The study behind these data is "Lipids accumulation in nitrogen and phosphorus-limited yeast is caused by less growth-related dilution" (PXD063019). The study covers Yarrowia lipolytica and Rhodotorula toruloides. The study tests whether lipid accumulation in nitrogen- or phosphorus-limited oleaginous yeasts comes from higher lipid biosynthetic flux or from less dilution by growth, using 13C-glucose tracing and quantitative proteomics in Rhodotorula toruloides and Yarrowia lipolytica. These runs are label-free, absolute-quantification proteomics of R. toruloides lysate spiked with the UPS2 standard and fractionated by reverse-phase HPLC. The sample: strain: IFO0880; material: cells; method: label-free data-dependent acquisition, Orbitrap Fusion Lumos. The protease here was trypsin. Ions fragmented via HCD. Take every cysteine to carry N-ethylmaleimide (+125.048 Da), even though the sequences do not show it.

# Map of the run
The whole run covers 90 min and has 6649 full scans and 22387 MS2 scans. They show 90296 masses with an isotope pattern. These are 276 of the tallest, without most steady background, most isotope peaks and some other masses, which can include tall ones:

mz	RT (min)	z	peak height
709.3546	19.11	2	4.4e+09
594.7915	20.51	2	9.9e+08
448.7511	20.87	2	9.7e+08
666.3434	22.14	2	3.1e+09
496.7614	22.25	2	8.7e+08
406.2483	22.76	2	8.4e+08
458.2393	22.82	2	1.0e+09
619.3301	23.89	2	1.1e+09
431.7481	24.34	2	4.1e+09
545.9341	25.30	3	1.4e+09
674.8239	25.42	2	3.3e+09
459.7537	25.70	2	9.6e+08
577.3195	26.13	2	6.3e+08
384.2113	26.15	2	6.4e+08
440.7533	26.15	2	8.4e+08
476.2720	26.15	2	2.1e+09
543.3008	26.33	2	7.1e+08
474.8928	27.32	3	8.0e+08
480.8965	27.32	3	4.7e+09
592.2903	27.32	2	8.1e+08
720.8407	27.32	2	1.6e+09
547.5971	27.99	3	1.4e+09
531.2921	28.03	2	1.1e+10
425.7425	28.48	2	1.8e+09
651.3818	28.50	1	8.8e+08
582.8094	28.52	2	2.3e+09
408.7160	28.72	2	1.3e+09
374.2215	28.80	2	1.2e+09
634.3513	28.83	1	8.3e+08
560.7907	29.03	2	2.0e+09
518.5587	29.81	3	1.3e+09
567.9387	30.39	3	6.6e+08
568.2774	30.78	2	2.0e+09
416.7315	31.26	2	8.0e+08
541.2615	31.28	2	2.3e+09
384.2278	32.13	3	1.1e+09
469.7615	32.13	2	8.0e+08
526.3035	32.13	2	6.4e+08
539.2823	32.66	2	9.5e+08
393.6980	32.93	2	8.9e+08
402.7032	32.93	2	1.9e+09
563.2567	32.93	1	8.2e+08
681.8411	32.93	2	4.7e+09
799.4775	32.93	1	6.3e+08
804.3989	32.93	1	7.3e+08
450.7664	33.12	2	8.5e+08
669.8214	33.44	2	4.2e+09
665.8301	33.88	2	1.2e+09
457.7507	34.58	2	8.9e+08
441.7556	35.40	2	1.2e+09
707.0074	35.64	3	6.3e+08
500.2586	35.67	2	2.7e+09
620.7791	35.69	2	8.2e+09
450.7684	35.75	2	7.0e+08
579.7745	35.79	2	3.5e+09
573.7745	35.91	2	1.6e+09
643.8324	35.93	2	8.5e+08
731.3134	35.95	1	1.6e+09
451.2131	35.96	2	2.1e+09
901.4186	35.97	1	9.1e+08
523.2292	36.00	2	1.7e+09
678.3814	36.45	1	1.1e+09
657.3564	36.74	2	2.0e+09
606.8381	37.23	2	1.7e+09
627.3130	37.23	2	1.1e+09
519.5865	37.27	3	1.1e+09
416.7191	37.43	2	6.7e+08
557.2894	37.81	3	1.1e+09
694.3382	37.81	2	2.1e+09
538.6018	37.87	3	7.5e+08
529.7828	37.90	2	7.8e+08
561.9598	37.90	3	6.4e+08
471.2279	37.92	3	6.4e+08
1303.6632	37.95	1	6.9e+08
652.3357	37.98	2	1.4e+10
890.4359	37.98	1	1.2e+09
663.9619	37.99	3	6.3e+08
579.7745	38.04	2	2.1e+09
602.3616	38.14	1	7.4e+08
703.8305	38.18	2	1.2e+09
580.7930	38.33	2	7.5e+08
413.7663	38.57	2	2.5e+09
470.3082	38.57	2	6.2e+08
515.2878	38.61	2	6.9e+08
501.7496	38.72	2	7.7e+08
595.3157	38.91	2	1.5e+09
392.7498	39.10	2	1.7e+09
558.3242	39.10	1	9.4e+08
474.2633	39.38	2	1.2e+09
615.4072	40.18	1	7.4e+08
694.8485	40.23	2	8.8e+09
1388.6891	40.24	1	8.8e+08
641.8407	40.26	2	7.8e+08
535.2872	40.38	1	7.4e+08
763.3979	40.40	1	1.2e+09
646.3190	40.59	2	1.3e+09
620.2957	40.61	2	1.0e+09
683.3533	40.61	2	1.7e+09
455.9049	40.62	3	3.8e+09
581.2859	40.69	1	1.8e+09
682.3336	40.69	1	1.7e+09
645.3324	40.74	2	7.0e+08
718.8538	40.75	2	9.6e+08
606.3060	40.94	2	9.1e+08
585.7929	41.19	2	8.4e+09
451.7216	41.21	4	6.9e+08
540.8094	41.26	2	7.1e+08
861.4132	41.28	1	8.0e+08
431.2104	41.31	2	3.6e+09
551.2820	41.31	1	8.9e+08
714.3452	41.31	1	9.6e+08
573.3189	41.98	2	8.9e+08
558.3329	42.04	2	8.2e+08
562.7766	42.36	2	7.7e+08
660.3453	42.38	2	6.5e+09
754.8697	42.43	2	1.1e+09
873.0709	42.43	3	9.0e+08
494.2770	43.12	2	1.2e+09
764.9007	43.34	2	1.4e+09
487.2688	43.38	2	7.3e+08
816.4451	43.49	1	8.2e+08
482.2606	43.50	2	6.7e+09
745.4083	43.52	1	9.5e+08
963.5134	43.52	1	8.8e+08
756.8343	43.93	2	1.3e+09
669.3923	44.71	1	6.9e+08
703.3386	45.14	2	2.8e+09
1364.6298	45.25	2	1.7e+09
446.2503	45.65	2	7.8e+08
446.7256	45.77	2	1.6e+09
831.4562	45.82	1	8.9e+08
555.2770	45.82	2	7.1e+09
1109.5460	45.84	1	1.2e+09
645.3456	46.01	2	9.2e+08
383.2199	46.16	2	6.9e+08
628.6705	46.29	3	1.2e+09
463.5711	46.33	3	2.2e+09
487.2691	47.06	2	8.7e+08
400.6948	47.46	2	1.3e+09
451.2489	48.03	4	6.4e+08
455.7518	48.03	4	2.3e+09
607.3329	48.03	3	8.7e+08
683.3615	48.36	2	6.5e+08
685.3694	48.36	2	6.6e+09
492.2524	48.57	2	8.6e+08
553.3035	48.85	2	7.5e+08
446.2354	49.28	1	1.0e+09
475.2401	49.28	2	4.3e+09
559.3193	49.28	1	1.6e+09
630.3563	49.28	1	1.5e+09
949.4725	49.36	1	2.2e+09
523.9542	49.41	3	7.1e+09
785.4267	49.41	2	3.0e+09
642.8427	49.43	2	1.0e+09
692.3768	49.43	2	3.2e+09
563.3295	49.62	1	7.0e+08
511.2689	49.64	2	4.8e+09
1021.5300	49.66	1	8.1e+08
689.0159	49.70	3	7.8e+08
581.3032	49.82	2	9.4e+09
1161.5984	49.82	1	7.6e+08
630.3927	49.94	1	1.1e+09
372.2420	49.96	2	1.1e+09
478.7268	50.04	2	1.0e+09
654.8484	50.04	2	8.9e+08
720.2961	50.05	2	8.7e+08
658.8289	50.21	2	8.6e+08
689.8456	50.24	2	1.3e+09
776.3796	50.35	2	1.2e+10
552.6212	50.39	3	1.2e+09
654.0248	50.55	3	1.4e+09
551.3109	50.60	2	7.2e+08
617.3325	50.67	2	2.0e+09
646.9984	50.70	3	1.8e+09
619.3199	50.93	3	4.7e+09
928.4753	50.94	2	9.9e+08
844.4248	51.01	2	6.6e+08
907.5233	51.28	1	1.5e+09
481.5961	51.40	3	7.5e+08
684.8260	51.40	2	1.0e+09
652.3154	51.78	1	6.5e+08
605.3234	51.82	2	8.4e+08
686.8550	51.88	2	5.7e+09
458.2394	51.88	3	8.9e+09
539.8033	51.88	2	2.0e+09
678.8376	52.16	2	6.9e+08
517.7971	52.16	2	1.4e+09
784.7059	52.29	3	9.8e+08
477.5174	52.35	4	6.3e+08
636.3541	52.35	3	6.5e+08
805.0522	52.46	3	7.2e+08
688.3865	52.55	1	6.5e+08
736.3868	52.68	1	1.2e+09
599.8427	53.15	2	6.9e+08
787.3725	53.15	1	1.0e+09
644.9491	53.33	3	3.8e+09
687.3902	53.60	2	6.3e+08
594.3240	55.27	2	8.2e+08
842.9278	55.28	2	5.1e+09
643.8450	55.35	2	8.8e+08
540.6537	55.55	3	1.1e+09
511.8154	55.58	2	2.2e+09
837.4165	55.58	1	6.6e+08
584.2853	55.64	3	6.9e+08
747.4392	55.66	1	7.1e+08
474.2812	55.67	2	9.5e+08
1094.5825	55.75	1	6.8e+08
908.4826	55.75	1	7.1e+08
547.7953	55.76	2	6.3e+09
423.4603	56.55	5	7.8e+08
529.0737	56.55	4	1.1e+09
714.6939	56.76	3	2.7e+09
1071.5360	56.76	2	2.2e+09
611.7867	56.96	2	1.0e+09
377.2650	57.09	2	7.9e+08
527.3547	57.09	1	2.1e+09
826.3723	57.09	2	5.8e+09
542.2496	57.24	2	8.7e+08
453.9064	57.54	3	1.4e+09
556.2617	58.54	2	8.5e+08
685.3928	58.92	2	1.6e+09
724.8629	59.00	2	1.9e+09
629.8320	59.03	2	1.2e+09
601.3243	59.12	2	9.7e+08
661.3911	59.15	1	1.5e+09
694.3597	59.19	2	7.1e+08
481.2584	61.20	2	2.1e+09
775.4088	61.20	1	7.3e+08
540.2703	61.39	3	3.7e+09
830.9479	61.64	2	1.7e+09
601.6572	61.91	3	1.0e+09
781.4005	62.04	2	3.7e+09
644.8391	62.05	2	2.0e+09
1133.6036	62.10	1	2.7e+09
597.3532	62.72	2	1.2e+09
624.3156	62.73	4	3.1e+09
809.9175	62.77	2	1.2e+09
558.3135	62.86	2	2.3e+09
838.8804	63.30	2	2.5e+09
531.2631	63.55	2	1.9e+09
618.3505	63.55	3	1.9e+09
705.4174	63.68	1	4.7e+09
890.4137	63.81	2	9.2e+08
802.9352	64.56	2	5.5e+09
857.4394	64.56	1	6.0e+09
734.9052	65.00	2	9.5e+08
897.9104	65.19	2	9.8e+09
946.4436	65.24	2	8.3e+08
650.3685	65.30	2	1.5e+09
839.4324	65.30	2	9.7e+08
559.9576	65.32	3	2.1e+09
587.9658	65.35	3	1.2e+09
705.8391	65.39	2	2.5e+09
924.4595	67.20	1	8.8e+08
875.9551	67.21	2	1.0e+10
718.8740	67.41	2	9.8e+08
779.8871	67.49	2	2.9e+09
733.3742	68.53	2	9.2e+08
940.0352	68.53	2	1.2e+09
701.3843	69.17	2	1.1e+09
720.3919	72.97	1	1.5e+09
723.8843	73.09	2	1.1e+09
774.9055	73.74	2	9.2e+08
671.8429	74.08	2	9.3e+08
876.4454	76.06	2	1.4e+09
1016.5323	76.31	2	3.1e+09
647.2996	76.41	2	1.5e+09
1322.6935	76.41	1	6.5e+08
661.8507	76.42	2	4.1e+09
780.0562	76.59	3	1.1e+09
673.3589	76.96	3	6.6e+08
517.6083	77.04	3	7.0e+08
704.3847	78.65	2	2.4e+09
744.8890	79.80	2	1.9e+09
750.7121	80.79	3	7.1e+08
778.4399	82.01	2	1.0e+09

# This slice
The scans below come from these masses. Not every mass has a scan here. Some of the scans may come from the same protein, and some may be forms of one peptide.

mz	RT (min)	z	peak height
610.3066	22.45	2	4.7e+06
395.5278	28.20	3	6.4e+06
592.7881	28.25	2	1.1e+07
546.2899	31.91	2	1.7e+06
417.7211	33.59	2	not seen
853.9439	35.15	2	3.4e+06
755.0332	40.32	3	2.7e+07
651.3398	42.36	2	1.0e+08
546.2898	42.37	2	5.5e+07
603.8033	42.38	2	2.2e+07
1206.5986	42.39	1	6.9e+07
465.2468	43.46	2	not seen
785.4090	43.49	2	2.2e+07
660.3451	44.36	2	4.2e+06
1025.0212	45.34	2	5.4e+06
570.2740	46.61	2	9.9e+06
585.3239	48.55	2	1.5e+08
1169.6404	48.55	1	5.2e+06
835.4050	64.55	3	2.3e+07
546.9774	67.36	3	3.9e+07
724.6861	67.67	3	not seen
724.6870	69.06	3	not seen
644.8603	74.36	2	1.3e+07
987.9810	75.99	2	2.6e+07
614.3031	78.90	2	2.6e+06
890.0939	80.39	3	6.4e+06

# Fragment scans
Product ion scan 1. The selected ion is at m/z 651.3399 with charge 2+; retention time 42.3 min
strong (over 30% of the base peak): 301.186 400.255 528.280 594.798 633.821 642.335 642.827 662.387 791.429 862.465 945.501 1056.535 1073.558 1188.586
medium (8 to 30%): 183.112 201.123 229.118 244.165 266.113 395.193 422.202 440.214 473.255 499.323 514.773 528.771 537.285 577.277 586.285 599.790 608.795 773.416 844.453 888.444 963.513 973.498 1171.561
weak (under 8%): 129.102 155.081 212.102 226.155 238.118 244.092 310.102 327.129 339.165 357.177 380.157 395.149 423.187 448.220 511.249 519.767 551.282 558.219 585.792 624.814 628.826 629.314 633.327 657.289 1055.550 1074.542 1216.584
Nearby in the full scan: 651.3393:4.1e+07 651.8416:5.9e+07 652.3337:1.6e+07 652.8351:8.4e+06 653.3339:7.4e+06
Fragment matches: {"y2": 244.165, "y3": 301.186, "y4": 400.255, "y5": 499.323, "y6": 662.387, "y7": 791.429, "y8": 862.465, "y9": 945.501, "y9(2+)": 473.255, "y10": 1073.558, "y10(2+)": 537.285, "y11": 1188.586, "y11(2+)": 594.798, "b2": 229.118, "b3": 357.177, "b4": 440.214, "b5": 511.249, "y1-H2O": 129.102, "y2-H2O": 226.155, "y7-H2O": 773.416, "y8-H2O": 844.453, "y10-H2O": 1055.550, "y10-NH3": 1056.535, "y10-H2O(2+)": 528.280, "y10-NH3(2+)": 528.771, "y11-NH3": 1171.561, "y11-H2O(2+)": 585.792, "y11-NH3(2+)": 586.285, "b3-H2O": 339.165, "b4-H2O": 422.202, "b4-NH3": 423.187, "a2": 201.123, "precursor-H2O(2+)": 642.335, "precursor-NH3(2+)": 642.827, "int(T(-h2o)A)": 155.081, "int(QT(-h2o))": 212.102, "int(DQ)": 244.092, "int(DQT(-h2o))": 327.129}
First choice: LDQT(-h2o)AEYVVGPK
How sure: probable, 90%
Source protein: ATP-citrate synthase (FGENESH: predicted gene_11.31, A0A0K3CJ29)

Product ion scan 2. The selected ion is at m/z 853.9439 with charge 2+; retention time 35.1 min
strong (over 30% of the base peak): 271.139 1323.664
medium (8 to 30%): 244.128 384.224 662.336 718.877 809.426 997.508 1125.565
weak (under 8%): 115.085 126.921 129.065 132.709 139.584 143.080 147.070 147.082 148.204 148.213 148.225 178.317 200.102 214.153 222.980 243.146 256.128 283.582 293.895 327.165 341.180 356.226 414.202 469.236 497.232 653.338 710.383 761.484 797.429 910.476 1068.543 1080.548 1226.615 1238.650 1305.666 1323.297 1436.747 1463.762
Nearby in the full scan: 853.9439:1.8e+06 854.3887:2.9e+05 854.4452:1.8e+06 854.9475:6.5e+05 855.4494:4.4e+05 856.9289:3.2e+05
Fragment matches: {"y2": 244.128, "y4": 469.236, "y7": 809.426, "y8": 910.476, "y9": 997.508, "y10": 1068.543, "y11": 1125.565, "y12": 1226.615, "y13": 1323.664, "y13(2+)": 662.336, "y14": 1436.747, "y14(2+)": 718.877, "b2": 143.080, "b3": 271.139, "b4": 384.224, "b8": 710.383, "b13": 1238.650, "b15": 1463.762, "y1-H2O": 129.065, "y13-H2O": 1305.666, "a2": 115.085, "a3": 243.146, "int(AQ)": 200.102, "int(PTG)": 256.128, "int(PTGA)": 327.165}
First choice: AAQLPTGASTPSRPQPQ
How sure: secure, 99%
Source protein: ATP-citrate synthase (FGENESH: predicted gene_11.31, A0A0K3CJ29)

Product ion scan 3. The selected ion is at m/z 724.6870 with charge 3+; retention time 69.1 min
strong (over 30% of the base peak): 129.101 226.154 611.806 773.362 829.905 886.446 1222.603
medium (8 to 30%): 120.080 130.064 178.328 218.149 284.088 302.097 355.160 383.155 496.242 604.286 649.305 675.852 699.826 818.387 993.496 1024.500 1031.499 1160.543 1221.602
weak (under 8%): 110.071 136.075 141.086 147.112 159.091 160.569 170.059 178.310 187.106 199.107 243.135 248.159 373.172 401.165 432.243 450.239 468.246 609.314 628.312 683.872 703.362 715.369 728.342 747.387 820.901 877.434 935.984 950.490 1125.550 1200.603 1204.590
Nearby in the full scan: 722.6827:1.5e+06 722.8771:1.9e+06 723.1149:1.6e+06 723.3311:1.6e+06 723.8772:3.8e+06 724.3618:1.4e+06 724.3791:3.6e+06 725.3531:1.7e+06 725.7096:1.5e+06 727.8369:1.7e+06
Fragment matches: {"y1": 147.112, "y2": 218.149, "y4": 432.243, "y6": 604.286, "y7": 703.362, "y8": 818.387, "y11": 1031.499, "y12": 1160.543, "y13(2+)": 649.305, "y14(2+)": 699.826, "y15(2+)": 773.362, "y16(2+)": 829.905, "y17(2+)": 886.446, "y18(2+)": 935.984, "y19(2+)": 993.496, "b3": 302.097, "b4": 401.165, "y1-H2O": 129.101, "y16-H2O(2+)": 820.901, "y17-H2O(2+)": 877.434, "b3-H2O": 284.088, "b4-H2O": 383.155, "b5-H2O": 496.242, "a4": 373.172, "Imm-H": 110.071, "Imm-F": 120.080}
First choice: EGDVILFTHEGGVDVGDVDAK
How sure: secure, 99%
Source protein: ATP-citrate synthase (FGENESH: predicted gene_11.31, A0A0K3CJ29)

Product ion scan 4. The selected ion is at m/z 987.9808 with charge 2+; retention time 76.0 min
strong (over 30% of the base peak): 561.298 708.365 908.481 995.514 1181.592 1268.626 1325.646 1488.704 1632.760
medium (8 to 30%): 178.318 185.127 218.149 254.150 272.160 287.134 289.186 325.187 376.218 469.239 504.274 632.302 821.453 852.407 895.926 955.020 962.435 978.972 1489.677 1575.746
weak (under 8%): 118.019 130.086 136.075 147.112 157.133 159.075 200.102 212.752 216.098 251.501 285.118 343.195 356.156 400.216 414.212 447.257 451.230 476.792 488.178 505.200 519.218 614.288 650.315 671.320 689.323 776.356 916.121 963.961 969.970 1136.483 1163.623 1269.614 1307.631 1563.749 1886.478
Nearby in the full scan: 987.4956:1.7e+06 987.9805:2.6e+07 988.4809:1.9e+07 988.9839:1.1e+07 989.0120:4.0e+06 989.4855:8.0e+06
Fragment matches: {"y1": 147.112, "y2": 218.149, "y3": 289.186, "y4": 376.218, "y5": 447.257, "y6": 504.274, "y7": 561.298, "y8": 708.365, "y9": 821.453, "y10": 908.481, "y11": 995.514, "y12": 1181.592, "y13": 1268.626, "y14": 1325.646, "y15": 1488.704, "y16": 1575.746, "y17": 1632.760, "y18(2+)": 852.407, "y19(2+)": 895.926, "b2": 185.127, "b3": 272.160, "b4": 343.195, "b5": 400.216, "b7": 650.315, "y1-NH3": 130.086, "y14-H2O": 1307.631, "b3-H2O": 254.150, "b4-H2O": 325.187, "b6-H2O": 469.239, "b7-H2O": 632.302, "b8-H2O": 689.323, "b9-H2O": 776.356, "b10-H2O": 962.435, "b12-H2O": 1136.483, "a2": 157.133, "precursor-H2O(2+)": 978.972, "int(AS)": 159.075, "int(SAG)": 216.098, "int(ASAG)": 287.134, "Imm-Y": 136.075}
First choice: IASAGSYGSWSSIFGGASAAK
How sure: secure, 99%
Source protein: BY PROTMAP: gi|472587738|gb|EMS25234.1| ATP-dependent metalloendopeptidase [Rhodosporidium toruloides NP11] gi|647398798|emb|CDR43032.1| RHTO0S07e06942g1_1 [Rhodosporidium toruloides] (FGENESH: predicted gene_7.218, A0A0K3CH93)

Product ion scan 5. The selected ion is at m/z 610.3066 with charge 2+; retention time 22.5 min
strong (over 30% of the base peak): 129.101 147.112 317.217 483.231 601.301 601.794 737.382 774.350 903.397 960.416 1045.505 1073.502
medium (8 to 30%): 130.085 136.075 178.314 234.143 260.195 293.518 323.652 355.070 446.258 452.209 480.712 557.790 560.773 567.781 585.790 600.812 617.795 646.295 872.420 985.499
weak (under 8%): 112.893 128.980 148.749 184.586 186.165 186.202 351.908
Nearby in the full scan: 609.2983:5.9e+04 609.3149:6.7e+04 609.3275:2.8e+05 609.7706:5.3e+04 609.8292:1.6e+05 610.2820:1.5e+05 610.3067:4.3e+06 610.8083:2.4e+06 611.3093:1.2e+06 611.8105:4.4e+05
Fragment matches: {"y1": 147.112, "y2": 260.195, "y3": 317.217, "y4": 446.258, "y6": 737.382, "b5": 483.231, "b6": 646.295, "b6(2+)": 323.652, "b7": 774.350, "b8": 903.397, "b8(2+)": 452.209, "b9": 960.416, "b9(2+)": 480.712, "b10": 1073.502, "y1-H2O": 129.101, "y1-NH3": 130.085, "y10-H2O": 1045.505, "precursor-H2O(2+)": 601.301, "precursor-NH3(2+)": 601.794, "Imm-Y": 136.075}
First choice: RGGPN(deam)YQEGLK
How sure: secure, 98%
Source protein: ATP-citrate synthase (FGENESH: predicted gene_11.31, A0A0K3CJ29)

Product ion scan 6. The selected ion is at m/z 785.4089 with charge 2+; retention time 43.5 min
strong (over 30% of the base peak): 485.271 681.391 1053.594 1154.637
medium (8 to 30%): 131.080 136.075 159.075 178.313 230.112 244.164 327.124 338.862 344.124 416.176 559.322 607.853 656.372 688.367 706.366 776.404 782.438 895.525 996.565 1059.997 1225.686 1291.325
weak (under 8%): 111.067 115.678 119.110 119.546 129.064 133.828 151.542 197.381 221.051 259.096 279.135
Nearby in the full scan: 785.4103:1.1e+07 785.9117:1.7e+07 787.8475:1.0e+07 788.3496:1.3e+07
Fragment matches: {"y2": 244.164, "y5": 485.271, "y7": 681.391, "y8": 782.438, "y9": 895.525, "y10": 996.565, "y11": 1053.594, "y12": 1154.637, "y13": 1225.686, "y15(2+)": 706.366, "b2": 159.075, "b3": 230.112, "b5": 416.176, "b4-H2O": 327.124, "a2": 131.080, "precursor-H2O(2+)": 776.404}
First choice: SAADATGTLTPVPGSPK
How sure: secure, 99%
Source protein: ATP-citrate synthase (FGENESH: predicted gene_11.31, A0A0K3CJ29)

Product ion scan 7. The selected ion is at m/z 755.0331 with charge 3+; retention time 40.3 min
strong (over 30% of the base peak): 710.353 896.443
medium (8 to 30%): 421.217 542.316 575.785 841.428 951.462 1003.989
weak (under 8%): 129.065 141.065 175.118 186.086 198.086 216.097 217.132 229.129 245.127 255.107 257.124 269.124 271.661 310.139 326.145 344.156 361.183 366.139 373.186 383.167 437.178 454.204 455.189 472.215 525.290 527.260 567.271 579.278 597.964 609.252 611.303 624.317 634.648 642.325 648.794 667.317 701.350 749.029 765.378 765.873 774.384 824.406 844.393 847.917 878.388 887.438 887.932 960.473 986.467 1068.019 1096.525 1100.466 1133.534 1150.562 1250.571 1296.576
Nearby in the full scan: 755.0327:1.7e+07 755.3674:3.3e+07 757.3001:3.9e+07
Fragment matches: {"y1": 175.118, "y4": 542.316, "y4(2+)": 271.661, "y7": 841.428, "y7(2+)": 421.217, "y9(2+)": 527.260, "y10": 1150.562, "y10(2+)": 575.785, "y11(2+)": 611.303, "y13(2+)": 710.353, "y14(2+)": 774.384, "y15(2+)": 847.917, "y16(2+)": 896.443, "y17(2+)": 960.473, "y18(2+)": 1003.989, "y20(2+)": 1068.019, "y21(2+)": 1096.525, "b2": 129.065, "b3": 186.086, "b4": 257.124, "b5": 344.156, "b6": 472.215, "b9": 844.393, "y4-NH3": 525.290, "y7-NH3": 824.406, "y10-NH3": 1133.534, "y10-NH3(2+)": 567.271, "y13-H2O(2+)": 701.350, "y14-H2O(2+)": 765.378, "y14-NH3(2+)": 765.873, "y16-H2O(2+)": 887.438, "y16-NH3(2+)": 887.932, "y17-H2O(2+)": 951.462, "b5-H2O": 326.145, "b6-H2O": 454.204, "b6-NH3": 455.189, "a4": 229.129, "precursor-H2O(3+)": 749.029, "int(SQ-H2O)": 198.086, "int(SQ)": 216.097, "int(PF-CO)": 217.132, "int(PF)": 245.127, "int(PPD)": 310.139, "int(QPF)": 373.186, "int(PTAPPD)": 579.278, "int(PPDPSD)": 609.252, "int(PFQPTA)": 642.325, "int(PSDPNR)": 667.317}
First choice: AGGASQPFQPTAPPDPSDPNRR
How sure: secure, 99%
Source protein: BY PROTMAP: gi|472587738|gb|EMS25234.1| ATP-dependent metalloendopeptidase [Rhodosporidium toruloides NP11] gi|647398798|emb|CDR43032.1| RHTO0S07e06942g1_1 [Rhodosporidium toruloides] (FGENESH: predicted gene_7.218, A0A0K3CH93)

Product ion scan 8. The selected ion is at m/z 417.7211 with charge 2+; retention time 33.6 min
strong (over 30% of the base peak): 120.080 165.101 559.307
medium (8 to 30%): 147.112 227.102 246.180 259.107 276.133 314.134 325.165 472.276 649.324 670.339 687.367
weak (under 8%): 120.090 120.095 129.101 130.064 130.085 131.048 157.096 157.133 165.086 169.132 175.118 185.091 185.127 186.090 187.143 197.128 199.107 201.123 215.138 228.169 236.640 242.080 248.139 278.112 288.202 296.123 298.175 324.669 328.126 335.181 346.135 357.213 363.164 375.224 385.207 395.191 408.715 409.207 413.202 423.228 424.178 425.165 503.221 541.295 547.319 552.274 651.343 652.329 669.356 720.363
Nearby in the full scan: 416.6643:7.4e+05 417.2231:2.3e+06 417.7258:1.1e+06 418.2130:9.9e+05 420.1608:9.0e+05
Fragment matches: {"y1": 147.112, "y2": 246.180, "y3": 375.224, "y4": 472.276, "y4(2+)": 236.640, "y5": 559.307, "y6": 687.367, "b2": 276.133, "b3": 363.164, "y1-H2O": 129.101, "y1-NH3": 130.085, "y2-H2O": 228.169, "y3-H2O": 357.213, "y5-H2O": 541.295, "y6-H2O": 669.356, "y6-NH3": 670.339, "y6-H2O(2+)": 335.181, "b2-NH3": 259.107, "b3-NH3": 346.135, "a2": 248.139, "precursor-H2O(2+)": 408.715, "precursor-NH3(2+)": 409.207, "int(SP-CO)": 157.096, "int(SP)": 185.091, "int(PE-CO)": 199.107, "int(PE)": 227.102, "int(SPE-H2O)": 296.123, "int(SPE)": 314.134, "int(SPEV)": 413.202, "Imm-F": 120.080}
First choice: FQSPEVK
How sure: secure, 99%
Source protein: ATP-citrate synthase (FGENESH: predicted gene_11.31, A0A0K3CJ29)

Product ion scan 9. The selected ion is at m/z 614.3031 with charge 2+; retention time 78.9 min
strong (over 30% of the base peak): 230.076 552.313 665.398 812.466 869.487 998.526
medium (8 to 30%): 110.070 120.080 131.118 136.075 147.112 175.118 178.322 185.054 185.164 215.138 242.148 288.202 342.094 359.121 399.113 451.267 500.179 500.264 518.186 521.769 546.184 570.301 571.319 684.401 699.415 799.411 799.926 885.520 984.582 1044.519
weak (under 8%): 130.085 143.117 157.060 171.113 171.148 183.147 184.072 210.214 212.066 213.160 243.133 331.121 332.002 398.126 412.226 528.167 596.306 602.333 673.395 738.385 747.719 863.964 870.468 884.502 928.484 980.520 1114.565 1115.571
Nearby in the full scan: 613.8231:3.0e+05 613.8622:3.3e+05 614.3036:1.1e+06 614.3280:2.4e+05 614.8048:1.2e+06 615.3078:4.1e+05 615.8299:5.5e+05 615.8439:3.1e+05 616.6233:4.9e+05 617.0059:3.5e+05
Fragment matches: {"y1": 175.118, "y2": 288.202, "y3": 451.267, "y4": 552.313, "y5": 665.398, "y6": 812.466, "y7": 869.487, "y8": 998.526, "b2": 230.076, "b3": 359.121, "y8-H2O": 980.520, "b2-H2O": 212.066, "b3-NH3": 342.094, "b4-H2O": 398.126, "b4-NH3": 399.113, "b5-NH3": 546.184, "a3": 331.121, "int(LT)": 215.138, "Imm-F": 120.080, "Imm-Y": 136.075}
First choice: DNEGFLTYLR
How sure: secure, 99%
Source protein: BY PROTMAP: gi|472587738|gb|EMS25234.1| ATP-dependent metalloendopeptidase [Rhodosporidium toruloides NP11] gi|647398798|emb|CDR43032.1| RHTO0S07e06942g1_1 [Rhodosporidium toruloides] (FGENESH: predicted gene_7.218, A0A0K3CH93)

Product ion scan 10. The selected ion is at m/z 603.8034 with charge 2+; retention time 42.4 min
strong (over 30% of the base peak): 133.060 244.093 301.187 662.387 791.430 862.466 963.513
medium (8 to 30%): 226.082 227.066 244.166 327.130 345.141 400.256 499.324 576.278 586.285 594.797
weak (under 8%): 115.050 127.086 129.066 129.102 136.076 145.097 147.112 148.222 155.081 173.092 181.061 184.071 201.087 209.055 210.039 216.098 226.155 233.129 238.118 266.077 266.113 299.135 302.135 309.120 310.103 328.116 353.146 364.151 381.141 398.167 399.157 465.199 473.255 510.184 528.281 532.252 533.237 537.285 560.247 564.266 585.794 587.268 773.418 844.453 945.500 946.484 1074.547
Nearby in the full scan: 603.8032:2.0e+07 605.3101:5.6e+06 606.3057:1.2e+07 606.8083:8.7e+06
Against scan 1, this peptide measures about 95.07 Da lighter. The two peak together, so the shorter may have broken off the longer in the ion source. Recurring here: that scan's y2, y3, y4, y5, y6, y7 and y8. Shifted by that mass: that scan's b4 to 345.141 (b3 here).
Fragment matches: {"y1": 147.112, "y2": 244.166, "y3": 301.187, "y4": 400.256, "y5": 499.324, "y6": 662.387, "y7": 791.430, "y8": 862.466, "y9": 963.513, "b2": 244.093, "b3": 345.141, "y1-H2O": 129.102, "y2-H2O": 226.155, "y7-H2O": 773.418, "y8-H2O": 844.453, "y9-H2O": 945.500, "y9-NH3": 946.484, "y9-H2O(2+)": 473.255, "y10-NH3": 1074.547, "y10-H2O(2+)": 537.285, "b2-H2O": 226.082, "b2-NH3": 227.066, "b3-H2O": 327.130, "b3-NH3": 328.116, "b4-H2O": 398.167, "a2": 216.098, "precursor-H2O(2+)": 594.797, "int(GP-CO)": 127.086, "int(TA-CO)": 145.097, "int(GP)": 155.081, "int(TA)": 173.092, "int(AE)": 201.087, "int(TAE)": 302.135, "int(AEY)": 364.151, "int(TAEY)": 465.199, "Imm-Y": 136.076}
First choice: DQTAEYVVGPK
How sure: secure, 99%
Source protein: ATP-citrate synthase (FGENESH: predicted gene_11.31, A0A0K3CJ29)

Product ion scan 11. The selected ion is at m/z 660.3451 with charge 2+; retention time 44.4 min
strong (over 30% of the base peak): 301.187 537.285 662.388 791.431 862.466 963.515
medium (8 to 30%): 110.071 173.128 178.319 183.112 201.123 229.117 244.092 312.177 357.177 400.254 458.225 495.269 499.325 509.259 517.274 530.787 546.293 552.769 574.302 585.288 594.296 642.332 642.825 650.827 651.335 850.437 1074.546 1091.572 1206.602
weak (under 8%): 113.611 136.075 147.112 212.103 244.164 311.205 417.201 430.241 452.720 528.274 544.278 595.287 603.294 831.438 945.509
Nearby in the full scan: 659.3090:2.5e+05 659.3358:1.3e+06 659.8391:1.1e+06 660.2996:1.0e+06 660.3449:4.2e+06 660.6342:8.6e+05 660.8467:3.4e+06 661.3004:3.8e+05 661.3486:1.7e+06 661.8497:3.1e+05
Relative to scan 1, this peptide measures about 18.01 Da heavier. The peaks in common include scan 1's b3, y2, y3, y4, y5, y6, y7 and y8. Moved by the same mass, divided by the ion's charge: scan 1's b4 to 458.225, y9 to 963.515, y10 to 1091.572, y10(2+) to 546.293, y11 to 1206.602.
Fragment matches: {"y1": 147.112, "y2": 244.164, "y3": 301.187, "y4": 400.254, "y5": 499.325, "y6": 662.388, "y7": 791.431, "y8": 862.466, "y9": 963.515, "y10": 1091.572, "y10(2+)": 546.293, "y11": 1206.602, "b2": 229.117, "b3": 357.177, "b4": 458.225, "y9-H2O": 945.509, "y10-NH3": 1074.546, "y10-H2O(2+)": 537.285, "y11-NH3(2+)": 595.287, "a2": 201.123, "precursor-H2O(2+)": 651.335, "int(DQ)": 244.092, "Imm-Y": 136.075}
First choice: LDQTAEYVVGPK
How sure: secure, 99%
Source protein: ATP-citrate synthase (FGENESH: predicted gene_11.31, A0A0K3CJ29)

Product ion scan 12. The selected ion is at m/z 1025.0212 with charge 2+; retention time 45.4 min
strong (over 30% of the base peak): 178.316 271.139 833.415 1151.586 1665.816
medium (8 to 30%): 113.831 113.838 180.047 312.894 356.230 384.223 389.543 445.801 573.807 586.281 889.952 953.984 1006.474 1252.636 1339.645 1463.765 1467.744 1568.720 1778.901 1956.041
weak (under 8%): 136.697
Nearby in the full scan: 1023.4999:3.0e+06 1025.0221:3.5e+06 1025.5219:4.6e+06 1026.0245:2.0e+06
Against scan 2, this peptide measures about 342.15 Da heavier. The peaks in common include that scan's b3, b4 and b15. Moved by the same mass: that scan's y2 to 586.281 (y5 here), y7 to 1151.586 (y10 here), y8 to 1252.636 (y11 here), y9 to 1339.645 (y12 here), y11 to 1467.744 (y14 here).
Fragment matches: {"y5": 586.281, "y10": 1151.586, "y11": 1252.636, "y12": 1339.645, "y14": 1467.744, "y16": 1665.816, "y16(2+)": 833.415, "y17": 1778.901, "y17(2+)": 889.952, "y18(2+)": 953.984, "b3": 271.139, "b4": 384.223, "b15": 1463.765, "a4": 356.230}
First choice: AAQLPTGASTPSRPQPQDNI
How sure: probable, 90%
Source protein: ATP-citrate synthase (FGENESH: predicted gene_11.31, A0A0K3CJ29)

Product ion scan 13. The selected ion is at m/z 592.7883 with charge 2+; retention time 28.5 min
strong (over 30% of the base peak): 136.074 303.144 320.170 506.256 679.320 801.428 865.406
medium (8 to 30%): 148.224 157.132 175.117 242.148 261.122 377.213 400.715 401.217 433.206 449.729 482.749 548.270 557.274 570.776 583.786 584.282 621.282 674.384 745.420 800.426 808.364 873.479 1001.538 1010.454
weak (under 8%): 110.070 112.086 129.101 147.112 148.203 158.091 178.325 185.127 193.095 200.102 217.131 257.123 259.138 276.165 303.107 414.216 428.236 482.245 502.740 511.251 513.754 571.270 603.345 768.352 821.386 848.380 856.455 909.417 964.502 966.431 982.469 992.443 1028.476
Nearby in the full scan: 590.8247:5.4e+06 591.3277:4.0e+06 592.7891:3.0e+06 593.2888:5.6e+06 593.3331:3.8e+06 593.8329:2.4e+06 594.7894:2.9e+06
Fragment matches: {"y1": 175.117, "y2": 276.165, "y3": 377.213, "y4": 506.256, "y5": 621.282, "y6": 768.352, "y7": 865.406, "y7(2+)": 433.206, "y8(2+)": 511.251, "b2": 320.170, "b5": 679.320, "b6": 808.364, "b7": 909.417, "b8": 1010.454, "y1-NH3": 158.091, "y2-NH3": 259.138, "y7-NH3": 848.380, "y8-NH3(2+)": 502.740, "b2-NH3": 303.144, "b8-H2O": 992.443, "precursor-H2O(2+)": 583.786, "precursor-NH3(2+)": 584.282, "Imm-R-NH3": 112.086, "Imm-Y": 136.074}
First choice: YRPFDETTR
How sure: secure, 99%
Source protein: ATP-citrate synthase (FGENESH: predicted gene_11.31, A0A0K3CJ29)

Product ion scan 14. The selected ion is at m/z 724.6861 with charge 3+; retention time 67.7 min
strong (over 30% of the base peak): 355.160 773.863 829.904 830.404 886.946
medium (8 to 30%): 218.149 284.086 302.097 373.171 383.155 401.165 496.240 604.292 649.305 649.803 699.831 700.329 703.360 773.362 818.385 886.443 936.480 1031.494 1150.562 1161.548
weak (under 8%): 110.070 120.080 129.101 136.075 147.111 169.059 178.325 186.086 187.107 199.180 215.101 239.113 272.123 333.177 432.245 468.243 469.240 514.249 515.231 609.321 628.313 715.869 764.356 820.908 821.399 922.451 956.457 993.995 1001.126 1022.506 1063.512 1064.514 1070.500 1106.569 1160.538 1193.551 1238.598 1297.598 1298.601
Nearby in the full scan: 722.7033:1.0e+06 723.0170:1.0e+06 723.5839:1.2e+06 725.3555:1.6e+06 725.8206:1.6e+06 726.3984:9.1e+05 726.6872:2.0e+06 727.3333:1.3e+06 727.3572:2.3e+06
Same precursor as scan 3. Shared peaks include that scan's y8, y11, y12, y13(2+), y14(2+), y15(2+), y16(2+) and y17(2+).
Fragment matches: {"y1": 147.111, "y2": 218.149, "y3": 333.177, "y4": 432.245, "y6": 604.292, "y7": 703.360, "y8": 818.385, "y11": 1031.494, "y12": 1160.538, "y13": 1297.598, "y13(2+)": 649.305, "y14(2+)": 699.831, "y15(2+)": 773.362, "y16(2+)": 829.904, "y17(2+)": 886.443, "b3": 302.097, "b4": 401.165, "b5": 514.249, "y1-H2O": 129.101, "y10-H2O": 956.457, "y15-H2O(2+)": 764.356, "y16-H2O(2+)": 820.908, "y16-NH3(2+)": 821.399, "b2-H2O": 169.059, "b3-H2O": 284.086, "b4-H2O": 383.155, "b5-H2O": 496.240, "b6-H2O": 609.321, "a4": 373.171, "int(DV-CO)": 187.107, "int(DV)": 215.101, "int(TH)": 239.113, "int(GDV)": 272.123, "Imm-H": 110.070, "Imm-F": 120.080, "y13(2+) iso1": 649.803, "y14(2+) iso1": 700.329, "y12 iso1": 1161.548, "y13 iso1": 1298.601}
First choice: EGDVILFTHEGGVDVGDVDAK
How sure: secure, 99%
Source protein: ATP-citrate synthase (FGENESH: predicted gene_11.31, A0A0K3CJ29)

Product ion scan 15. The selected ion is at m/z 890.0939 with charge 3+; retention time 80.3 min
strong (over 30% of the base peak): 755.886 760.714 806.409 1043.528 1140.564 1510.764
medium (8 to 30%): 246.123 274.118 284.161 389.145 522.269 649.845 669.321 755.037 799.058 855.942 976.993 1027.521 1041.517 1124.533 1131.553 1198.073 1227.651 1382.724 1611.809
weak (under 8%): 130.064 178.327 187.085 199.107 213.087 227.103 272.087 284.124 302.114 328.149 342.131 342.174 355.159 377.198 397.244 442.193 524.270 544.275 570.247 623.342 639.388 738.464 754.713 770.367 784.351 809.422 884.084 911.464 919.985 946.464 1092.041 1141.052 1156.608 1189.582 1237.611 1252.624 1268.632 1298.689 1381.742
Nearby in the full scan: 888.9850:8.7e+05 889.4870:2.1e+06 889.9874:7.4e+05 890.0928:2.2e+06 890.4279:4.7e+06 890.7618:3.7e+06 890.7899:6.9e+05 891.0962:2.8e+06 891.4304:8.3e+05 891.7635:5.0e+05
Fragment matches: {"y3": 377.198, "y4": 524.270, "y5": 623.342, "y6": 809.422, "y7": 946.464, "y8": 1043.528, "y8(2+)": 522.269, "y9": 1156.608, "y10": 1227.651, "y11": 1298.689, "y11(2+)": 649.845, "y13": 1510.764, "y13(2+)": 755.886, "y14": 1611.809, "y14(2+)": 806.409, "y15(2+)": 855.942, "y16(2+)": 919.985, "y17(2+)": 976.993, "y18(2+)": 1027.521, "y19(2+)": 1092.041, "y20(2+)": 1140.564, "y20(3+)": 760.714, "y21(2+)": 1198.073, "y21(3+)": 799.058, "b2": 274.118, "b3": 389.145, "y16-NH3(2+)": 911.464, "y20-H2O(2+)": 1131.553, "y21-NH3(2+)": 1189.582, "a2": 246.123, "precursor-H2O(3+)": 884.084, "int(TP)": 199.107, "int(DP)": 213.087, "int(PE)": 227.103, "int(PDA)": 284.124, "int(WD)": 302.114, "int(PET)": 328.149, "int(DPE)": 342.131, "int(NQV)": 342.174, "int(PDAA)": 355.159, "int(PETN)": 442.193, "int(PETNQ)": 570.247, "int(PETNQV)": 669.321}
First choice: SWDPETNQVTPDAALPHWVFTEK
How sure: secure, 99%
Source protein: ATP-citrate synthase (FGENESH: predicted gene_11.31, A0A0K3CJ29)

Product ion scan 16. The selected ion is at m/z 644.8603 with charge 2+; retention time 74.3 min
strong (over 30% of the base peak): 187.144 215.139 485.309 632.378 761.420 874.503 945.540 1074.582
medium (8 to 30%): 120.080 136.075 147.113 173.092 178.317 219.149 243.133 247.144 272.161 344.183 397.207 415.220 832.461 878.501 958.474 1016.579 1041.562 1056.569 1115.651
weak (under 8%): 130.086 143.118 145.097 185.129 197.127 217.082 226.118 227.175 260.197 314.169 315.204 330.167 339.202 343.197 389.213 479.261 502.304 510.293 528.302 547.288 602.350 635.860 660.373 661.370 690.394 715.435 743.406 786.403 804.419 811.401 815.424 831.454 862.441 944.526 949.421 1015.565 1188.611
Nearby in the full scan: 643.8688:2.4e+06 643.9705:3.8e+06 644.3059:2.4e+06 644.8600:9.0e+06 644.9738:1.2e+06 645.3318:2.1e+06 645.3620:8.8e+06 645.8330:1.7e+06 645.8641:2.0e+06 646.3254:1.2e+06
Fragment matches: {"y1": 147.113, "y2": 260.197, "y4": 485.309, "y5": 632.378, "y6": 761.420, "y7": 874.503, "y8": 945.540, "y9": 1074.582, "b2": 215.139, "b3": 344.183, "b4": 415.220, "b5": 528.302, "b7": 804.419, "y1-NH3": 130.086, "y6-H2O": 743.406, "y9-H2O": 1056.569, "b2-H2O": 197.127, "b4-H2O": 397.207, "b5-H2O": 510.293, "b7-H2O": 786.403, "a2": 187.144, "precursor-H2O(2+)": 635.860, "int(AL)": 185.129, "int(PQ)": 226.118, "int(LE)": 243.133, "int(LEA)": 314.169, "int(PQI)": 339.202, "Imm-F": 120.080}
First choice: TLEALEFPQIK
How sure: secure, 99%
Source protein: ATP-citrate synthase (FGENESH: predicted gene_11.31, A0A0K3CJ29)

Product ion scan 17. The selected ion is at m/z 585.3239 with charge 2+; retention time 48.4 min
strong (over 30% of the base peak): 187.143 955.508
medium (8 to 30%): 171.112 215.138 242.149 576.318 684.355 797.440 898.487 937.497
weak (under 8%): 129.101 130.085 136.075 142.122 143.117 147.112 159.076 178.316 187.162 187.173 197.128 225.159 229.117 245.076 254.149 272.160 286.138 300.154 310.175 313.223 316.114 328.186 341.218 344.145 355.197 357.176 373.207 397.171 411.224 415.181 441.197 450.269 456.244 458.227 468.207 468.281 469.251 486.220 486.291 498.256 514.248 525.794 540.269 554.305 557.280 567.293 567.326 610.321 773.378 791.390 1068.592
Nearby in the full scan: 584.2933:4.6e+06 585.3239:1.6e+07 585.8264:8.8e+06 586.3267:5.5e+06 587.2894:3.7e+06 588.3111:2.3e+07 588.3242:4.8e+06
Fragment matches: {"y1": 147.112, "y2": 310.175, "y3": 411.224, "y4": 498.256, "y6": 684.355, "y7": 797.440, "y8": 898.487, "y9": 955.508, "y10": 1068.592, "b2": 215.138, "b3": 272.160, "b4": 373.207, "b5": 486.291, "y1-H2O": 129.101, "y1-NH3": 130.085, "y9-H2O": 937.497, "y9-H2O(2+)": 469.251, "y10-H2O(2+)": 525.794, "b2-H2O": 197.128, "b3-H2O": 254.149, "b4-H2O": 355.197, "b5-H2O": 468.281, "a2": 187.143, "precursor-H2O(2+)": 576.318, "int(LG-CO)": 143.117, "int(GT)": 159.076, "int(LG)": 171.112, "Imm-Y": 136.075}
First choice: TLGTLVSSTYK
How sure: secure, 99%
Source protein: BY PROTMAP: gi|472587738|gb|EMS25234.1| ATP-dependent metalloendopeptidase [Rhodosporidium toruloides NP11] gi|647398798|emb|CDR43032.1| RHTO0S07e06942g1_1 [Rhodosporidium toruloides] (FGENESH: predicted gene_7.218, A0A0K3CH93)

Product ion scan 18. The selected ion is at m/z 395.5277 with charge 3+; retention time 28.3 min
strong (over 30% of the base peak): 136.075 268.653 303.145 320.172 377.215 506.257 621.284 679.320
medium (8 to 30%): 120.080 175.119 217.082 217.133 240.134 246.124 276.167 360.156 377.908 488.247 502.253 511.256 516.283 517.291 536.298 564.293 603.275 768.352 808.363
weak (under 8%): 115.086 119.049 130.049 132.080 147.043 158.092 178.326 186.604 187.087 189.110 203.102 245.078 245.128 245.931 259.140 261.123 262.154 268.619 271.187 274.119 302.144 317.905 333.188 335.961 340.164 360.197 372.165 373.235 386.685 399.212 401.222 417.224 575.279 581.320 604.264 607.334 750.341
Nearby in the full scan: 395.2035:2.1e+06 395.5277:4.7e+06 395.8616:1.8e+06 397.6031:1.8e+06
Same neutral mass as scan 13, in a different charge state and at about the same time. The peaks in common include that scan's b6, y1, y2, y3, y4, y5, y6 and y8(2+).
Fragment matches: {"y1": 175.119, "y2": 276.167, "y3": 377.215, "y3(2+)": 189.110, "y4": 506.257, "y5": 621.284, "y6": 768.352, "y8(2+)": 511.256, "b2": 320.172, "b3": 417.224, "b4": 564.293, "b5": 679.320, "b5(2+)": 340.164, "b6": 808.363, "y1-NH3": 158.092, "y2-NH3": 259.140, "y4-H2O": 488.247, "y5-H2O": 603.275, "y5-H2O(2+)": 302.144, "y6-H2O": 750.341, "y8-H2O(2+)": 502.253, "b2-NH3": 303.145, "b3-H2O": 399.212, "a4": 536.298, "int(TT)": 203.102, "int(DE-CO)": 217.082, "int(PF-CO)": 217.133, "int(DE)": 245.078, "int(PF)": 245.128, "int(PFD)": 360.156, "Imm-F": 120.080, "Imm-Y": 136.075}
First choice: YRPFDETTR
How sure: secure, 99%
Source protein: ATP-citrate synthase (FGENESH: predicted gene_11.31, A0A0K3CJ29)

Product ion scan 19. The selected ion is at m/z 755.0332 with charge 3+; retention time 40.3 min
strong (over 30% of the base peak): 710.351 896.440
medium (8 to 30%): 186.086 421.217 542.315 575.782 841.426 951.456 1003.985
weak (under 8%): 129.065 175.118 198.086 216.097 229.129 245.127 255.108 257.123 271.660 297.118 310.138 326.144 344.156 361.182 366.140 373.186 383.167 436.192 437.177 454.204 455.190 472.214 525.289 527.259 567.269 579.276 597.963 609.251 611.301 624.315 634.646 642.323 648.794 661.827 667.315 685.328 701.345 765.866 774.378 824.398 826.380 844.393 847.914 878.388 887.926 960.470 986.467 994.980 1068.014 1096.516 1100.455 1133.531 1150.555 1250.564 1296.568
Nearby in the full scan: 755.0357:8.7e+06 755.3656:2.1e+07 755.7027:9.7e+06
The same precursor as scan 7 and at about the same time. Recurring here: that scan's y13(2+), y14(2+), y15(2+), y16(2+), y17(2+), y18(2+), y20(2+) and y21(2+).
Fragment matches: {"y1": 175.118, "y4": 542.315, "y4(2+)": 271.660, "y7": 841.426, "y7(2+)": 421.217, "y9(2+)": 527.259, "y10": 1150.555, "y10(2+)": 575.782, "y11(2+)": 611.301, "y12(2+)": 661.827, "y13(2+)": 710.351, "y14(2+)": 774.378, "y15(2+)": 847.914, "y16(2+)": 896.440, "y17(2+)": 960.470, "y18(2+)": 1003.985, "y20(2+)": 1068.014, "y21(2+)": 1096.516, "b2": 129.065, "b3": 186.086, "b4": 257.123, "b5": 344.156, "b6": 472.214, "b9": 844.393, "y4-NH3": 525.289, "y7-NH3": 824.398, "y10-NH3": 1133.531, "y10-NH3(2+)": 567.269, "y13-H2O(2+)": 701.345, "y14-NH3(2+)": 765.866, "y16-NH3(2+)": 887.926, "y17-H2O(2+)": 951.456, "y18-H2O(2+)": 994.980, "b5-H2O": 326.144, "b6-H2O": 454.204, "b6-NH3": 455.190, "b9-H2O": 826.380, "a4": 229.129, "int(SQ-H2O)": 198.086, "int(SQ)": 216.097, "int(PF)": 245.127, "int(PPD)": 310.138, "int(QPF)": 373.186, "int(PTAPPD)": 579.276, "int(PPDPSD)": 609.251, "int(PFQPTA)": 642.323, "int(PSDPNR)": 667.315}
First choice: AGGASQPFQPTAPPDPSDPNRR
How sure: secure, 99%
Source protein: BY PROTMAP: gi|472587738|gb|EMS25234.1| ATP-dependent metalloendopeptidase [Rhodosporidium toruloides NP11] gi|647398798|emb|CDR43032.1| RHTO0S07e06942g1_1 [Rhodosporidium toruloides] (FGENESH: predicted gene_7.218, A0A0K3CH93)

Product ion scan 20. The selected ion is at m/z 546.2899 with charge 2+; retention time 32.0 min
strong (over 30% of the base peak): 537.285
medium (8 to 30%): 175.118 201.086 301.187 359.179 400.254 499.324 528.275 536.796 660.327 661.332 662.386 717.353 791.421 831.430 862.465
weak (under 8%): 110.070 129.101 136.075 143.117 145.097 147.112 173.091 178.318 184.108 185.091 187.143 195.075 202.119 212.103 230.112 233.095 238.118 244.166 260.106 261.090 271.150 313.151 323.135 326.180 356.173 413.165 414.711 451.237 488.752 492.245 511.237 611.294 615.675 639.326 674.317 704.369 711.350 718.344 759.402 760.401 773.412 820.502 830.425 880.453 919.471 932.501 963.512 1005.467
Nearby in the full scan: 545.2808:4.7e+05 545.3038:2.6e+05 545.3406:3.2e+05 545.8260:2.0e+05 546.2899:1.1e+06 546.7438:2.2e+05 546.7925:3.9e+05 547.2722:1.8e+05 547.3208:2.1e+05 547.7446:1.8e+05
Compared with scan 10, this peptide measures about 115.03 Da lighter. Shared peaks include that scan's y2, y3, y4, y5, y6, y7, y8 and y9. Moved by the same mass: scan 10's b3 to 230.112 (b2 here).
Fragment matches: {"y1": 147.112, "y2": 244.166, "y3": 301.187, "y4": 400.254, "y5": 499.324, "y6": 662.386, "y7": 791.421, "y8": 862.465, "y9": 963.512, "b2": 230.112, "y1-H2O": 129.101, "y7-H2O": 773.412, "b2-H2O": 212.103, "b4-NH3": 413.165, "b6-H2O": 674.317, "a2": 202.119, "precursor-H2O(2+)": 537.285, "int(TA-CO)": 145.097, "int(TA)": 173.091, "int(AE)": 201.086, "Imm-Y": 136.075}
First choice: QTAEYVVGPK
How sure: secure, 99%
Source protein: ATP-citrate synthase (FGENESH: predicted gene_11.31, A0A0K3CJ29)

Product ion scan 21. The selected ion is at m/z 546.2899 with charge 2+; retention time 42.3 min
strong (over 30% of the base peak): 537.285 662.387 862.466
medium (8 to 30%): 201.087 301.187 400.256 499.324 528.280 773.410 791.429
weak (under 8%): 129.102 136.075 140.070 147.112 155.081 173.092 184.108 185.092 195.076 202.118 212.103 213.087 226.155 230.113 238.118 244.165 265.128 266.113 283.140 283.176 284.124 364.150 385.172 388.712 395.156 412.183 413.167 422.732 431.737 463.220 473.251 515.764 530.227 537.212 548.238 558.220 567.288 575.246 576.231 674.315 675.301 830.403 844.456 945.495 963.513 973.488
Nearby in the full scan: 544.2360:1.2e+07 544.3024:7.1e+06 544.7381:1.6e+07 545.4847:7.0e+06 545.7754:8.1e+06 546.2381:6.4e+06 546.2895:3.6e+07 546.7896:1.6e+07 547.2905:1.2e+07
Same precursor as scan 20, but 10 min later. Shared peaks include scan 20's y2, y3, y4, y5, y6, y7, y8 and y9.
Fragment matches: {"y1": 147.112, "y2": 244.165, "y3": 301.187, "y4": 400.256, "y5": 499.324, "y6": 662.387, "y7": 791.429, "y8": 862.466, "y8(2+)": 431.737, "y9": 963.513, "b2": 230.113, "y1-H2O": 129.102, "y2-H2O": 226.155, "y3-H2O": 283.176, "y8-H2O": 844.456, "y8-H2O(2+)": 422.732, "y9-H2O": 945.495, "y9-H2O(2+)": 473.251, "b2-H2O": 212.103, "b2-NH3": 213.087, "b3-H2O": 283.140, "b3-NH3": 284.124, "b4-H2O": 412.183, "b4-NH3": 413.167, "b5-H2O": 575.246, "b5-NH3": 576.231, "b6-H2O": 674.315, "b6-NH3": 675.301, "b8-H2O": 830.403, "a2": 202.118, "precursor-H2O(2+)": 537.285, "int(GP)": 155.081, "int(TA)": 173.092, "int(AE)": 201.087, "int(AEY)": 364.150, "int(AEYV)": 463.220, "Imm-Y": 136.075}
First choice: QTAEYVVGPK
How sure: secure, 99%
Source protein: ATP-citrate synthase (FGENESH: predicted gene_11.31, A0A0K3CJ29)

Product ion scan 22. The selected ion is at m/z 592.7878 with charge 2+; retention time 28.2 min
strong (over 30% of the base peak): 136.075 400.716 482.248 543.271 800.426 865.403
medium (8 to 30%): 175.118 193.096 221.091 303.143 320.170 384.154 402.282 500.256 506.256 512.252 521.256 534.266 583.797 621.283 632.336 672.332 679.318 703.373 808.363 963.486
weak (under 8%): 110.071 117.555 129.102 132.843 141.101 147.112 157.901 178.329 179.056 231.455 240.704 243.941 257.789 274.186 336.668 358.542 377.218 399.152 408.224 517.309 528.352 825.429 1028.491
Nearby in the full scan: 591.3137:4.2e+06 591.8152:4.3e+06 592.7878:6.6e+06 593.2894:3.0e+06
The same neutral mass as scan 18, at another charge and at about the same time. Shared peaks include that scan's b2, b5, b6, y1, y3, y4 and y5.
Fragment matches: {"y1": 175.118, "y3": 377.218, "y4": 506.256, "y5": 621.283, "y7": 865.403, "b2": 320.170, "b5": 679.318, "b6": 808.363, "b2-NH3": 303.143, "Imm-Y": 136.075}
First choice: YRPFDETTR
How sure: secure, 99%
Source protein: ATP-citrate synthase (FGENESH: predicted gene_11.31, A0A0K3CJ29)

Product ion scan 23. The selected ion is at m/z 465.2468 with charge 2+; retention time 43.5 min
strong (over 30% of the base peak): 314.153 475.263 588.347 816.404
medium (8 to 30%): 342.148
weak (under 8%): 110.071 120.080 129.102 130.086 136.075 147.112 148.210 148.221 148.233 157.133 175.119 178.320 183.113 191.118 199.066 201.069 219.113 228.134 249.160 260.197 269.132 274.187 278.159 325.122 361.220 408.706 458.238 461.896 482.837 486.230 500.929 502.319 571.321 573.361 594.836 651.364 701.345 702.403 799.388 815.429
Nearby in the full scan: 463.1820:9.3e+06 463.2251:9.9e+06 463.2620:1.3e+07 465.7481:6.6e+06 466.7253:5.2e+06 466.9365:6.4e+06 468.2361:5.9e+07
Fragment matches: {"y1": 175.119, "y2": 274.187, "y3": 361.220, "y4": 475.263, "y5": 588.347, "y6": 816.404, "y6(2+)": 408.706, "b2": 342.148, "y4-NH3": 458.238, "y5-NH3": 571.321, "a2": 314.153, "int(IN)": 228.134}
First choice: ICINSVR
How sure: secure, 99%
Source protein: ATP-citrate synthase (FGENESH: predicted gene_11.31, A0A0K3CJ29)

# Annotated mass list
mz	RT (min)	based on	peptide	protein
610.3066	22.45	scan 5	RGGPN(deam)YQEGLK	ATP-citrate synthase (A0A0K3CJ29)
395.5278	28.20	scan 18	YRPFDETTR	ATP-citrate synthase (A0A0K3CJ29)
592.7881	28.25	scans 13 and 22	YRPFDETTR	ATP-citrate synthase (A0A0K3CJ29)
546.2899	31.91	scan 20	QTAEYVVGPK	ATP-citrate synthase (A0A0K3CJ29)
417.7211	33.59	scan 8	FQSPEVK	ATP-citrate synthase (A0A0K3CJ29)
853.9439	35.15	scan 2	AAQLPTGASTPSRPQPQ	ATP-citrate synthase (A0A0K3CJ29)
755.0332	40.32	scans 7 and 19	AGGASQPFQPTAPPDPSDPNRR	BY PROTMAP: gi|472587738|gb|EMS25234.1| ATP-dependent metalloendopeptidase [Rhodosporidium toruloides NP11] gi|647398798|emb|CDR43032.1| RHTO0S07e06942g1_1 [Rhodosporidium toruloides] (A0A0K3CH93)
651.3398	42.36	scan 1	LDQT(-h2o)AEYVVGPK	ATP-citrate synthase (A0A0K3CJ29)
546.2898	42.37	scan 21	QTAEYVVGPK	ATP-citrate synthase (A0A0K3CJ29)
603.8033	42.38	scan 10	DQTAEYVVGPK	ATP-citrate synthase (A0A0K3CJ29)
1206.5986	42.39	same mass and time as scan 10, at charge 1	DQTAEYVVGPK	ATP-citrate synthase (A0A0K3CJ29)
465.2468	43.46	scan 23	ICINSVR	ATP-citrate synthase (A0A0K3CJ29)
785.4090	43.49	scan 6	SAADATGTLTPVPGSPK	ATP-citrate synthase (A0A0K3CJ29)
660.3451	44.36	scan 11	LDQTAEYVVGPK	ATP-citrate synthase (A0A0K3CJ29)
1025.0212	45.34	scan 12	AAQLPTGASTPSRPQPQDNI	ATP-citrate synthase (A0A0K3CJ29)
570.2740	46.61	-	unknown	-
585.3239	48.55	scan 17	TLGTLVSSTYK	BY PROTMAP: gi|472587738|gb|EMS25234.1| ATP-dependent metalloendopeptidase [Rhodosporidium toruloides NP11] gi|647398798|emb|CDR43032.1| RHTO0S07e06942g1_1 [Rhodosporidium toruloides] (A0A0K3CH93)
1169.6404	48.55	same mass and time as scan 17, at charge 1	TLGTLVSSTYK	BY PROTMAP: gi|472587738|gb|EMS25234.1| ATP-dependent metalloendopeptidase [Rhodosporidium toruloides NP11] gi|647398798|emb|CDR43032.1| RHTO0S07e06942g1_1 [Rhodosporidium toruloides] (A0A0K3CH93)
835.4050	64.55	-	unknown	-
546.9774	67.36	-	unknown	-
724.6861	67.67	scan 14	EGDVILFTHEGGVDVGDVDAK	ATP-citrate synthase (A0A0K3CJ29)
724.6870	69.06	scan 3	EGDVILFTHEGGVDVGDVDAK	ATP-citrate synthase (A0A0K3CJ29)
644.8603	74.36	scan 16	TLEALEFPQIK	ATP-citrate synthase (A0A0K3CJ29)
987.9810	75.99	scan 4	IASAGSYGSWSSIFGGASAAK	BY PROTMAP: gi|472587738|gb|EMS25234.1| ATP-dependent metalloendopeptidase [Rhodosporidium toruloides NP11] gi|647398798|emb|CDR43032.1| RHTO0S07e06942g1_1 [Rhodosporidium toruloides] (A0A0K3CH93)
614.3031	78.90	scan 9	DNEGFLTYLR	BY PROTMAP: gi|472587738|gb|EMS25234.1| ATP-dependent metalloendopeptidase [Rhodosporidium toruloides NP11] gi|647398798|emb|CDR43032.1| RHTO0S07e06942g1_1 [Rhodosporidium toruloides] (A0A0K3CH93)
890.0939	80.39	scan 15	SWDPETNQVTPDAALPHWVFTEK	ATP-citrate synthase (A0A0K3CJ29)

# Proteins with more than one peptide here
- Scans 1, 2, 3, 5, 6, 8, 10, 11, 12, 13, 14, 15, 16, 18, 20, 21, 22 and 23: 13 peptides of ATP-citrate synthase (FGENESH: predicted gene_11.31, A0A0K3CJ29). These scans cover residues 35-41, 46-68, 135-162, 243-254, 428-438, 485-501, 504-523, 540-548 and 632-642 of its 1157 residues.
- Scans 4, 7, 9, 17 and 19: 4 peptides of BY PROTMAP: gi|472587738|gb|EMS25234.1| ATP-dependent metalloendopeptidase [Rhodosporidium toruloides NP11] gi|647398798|emb|CDR43032.1| RHTO0S07e06942g1_1 [Rhodosporidium toruloides] (FGENESH: predicted gene_7.218, A0A0K3CH93). These scans cover residues 155-175, 260-280 and 332-353 of its 798 residues.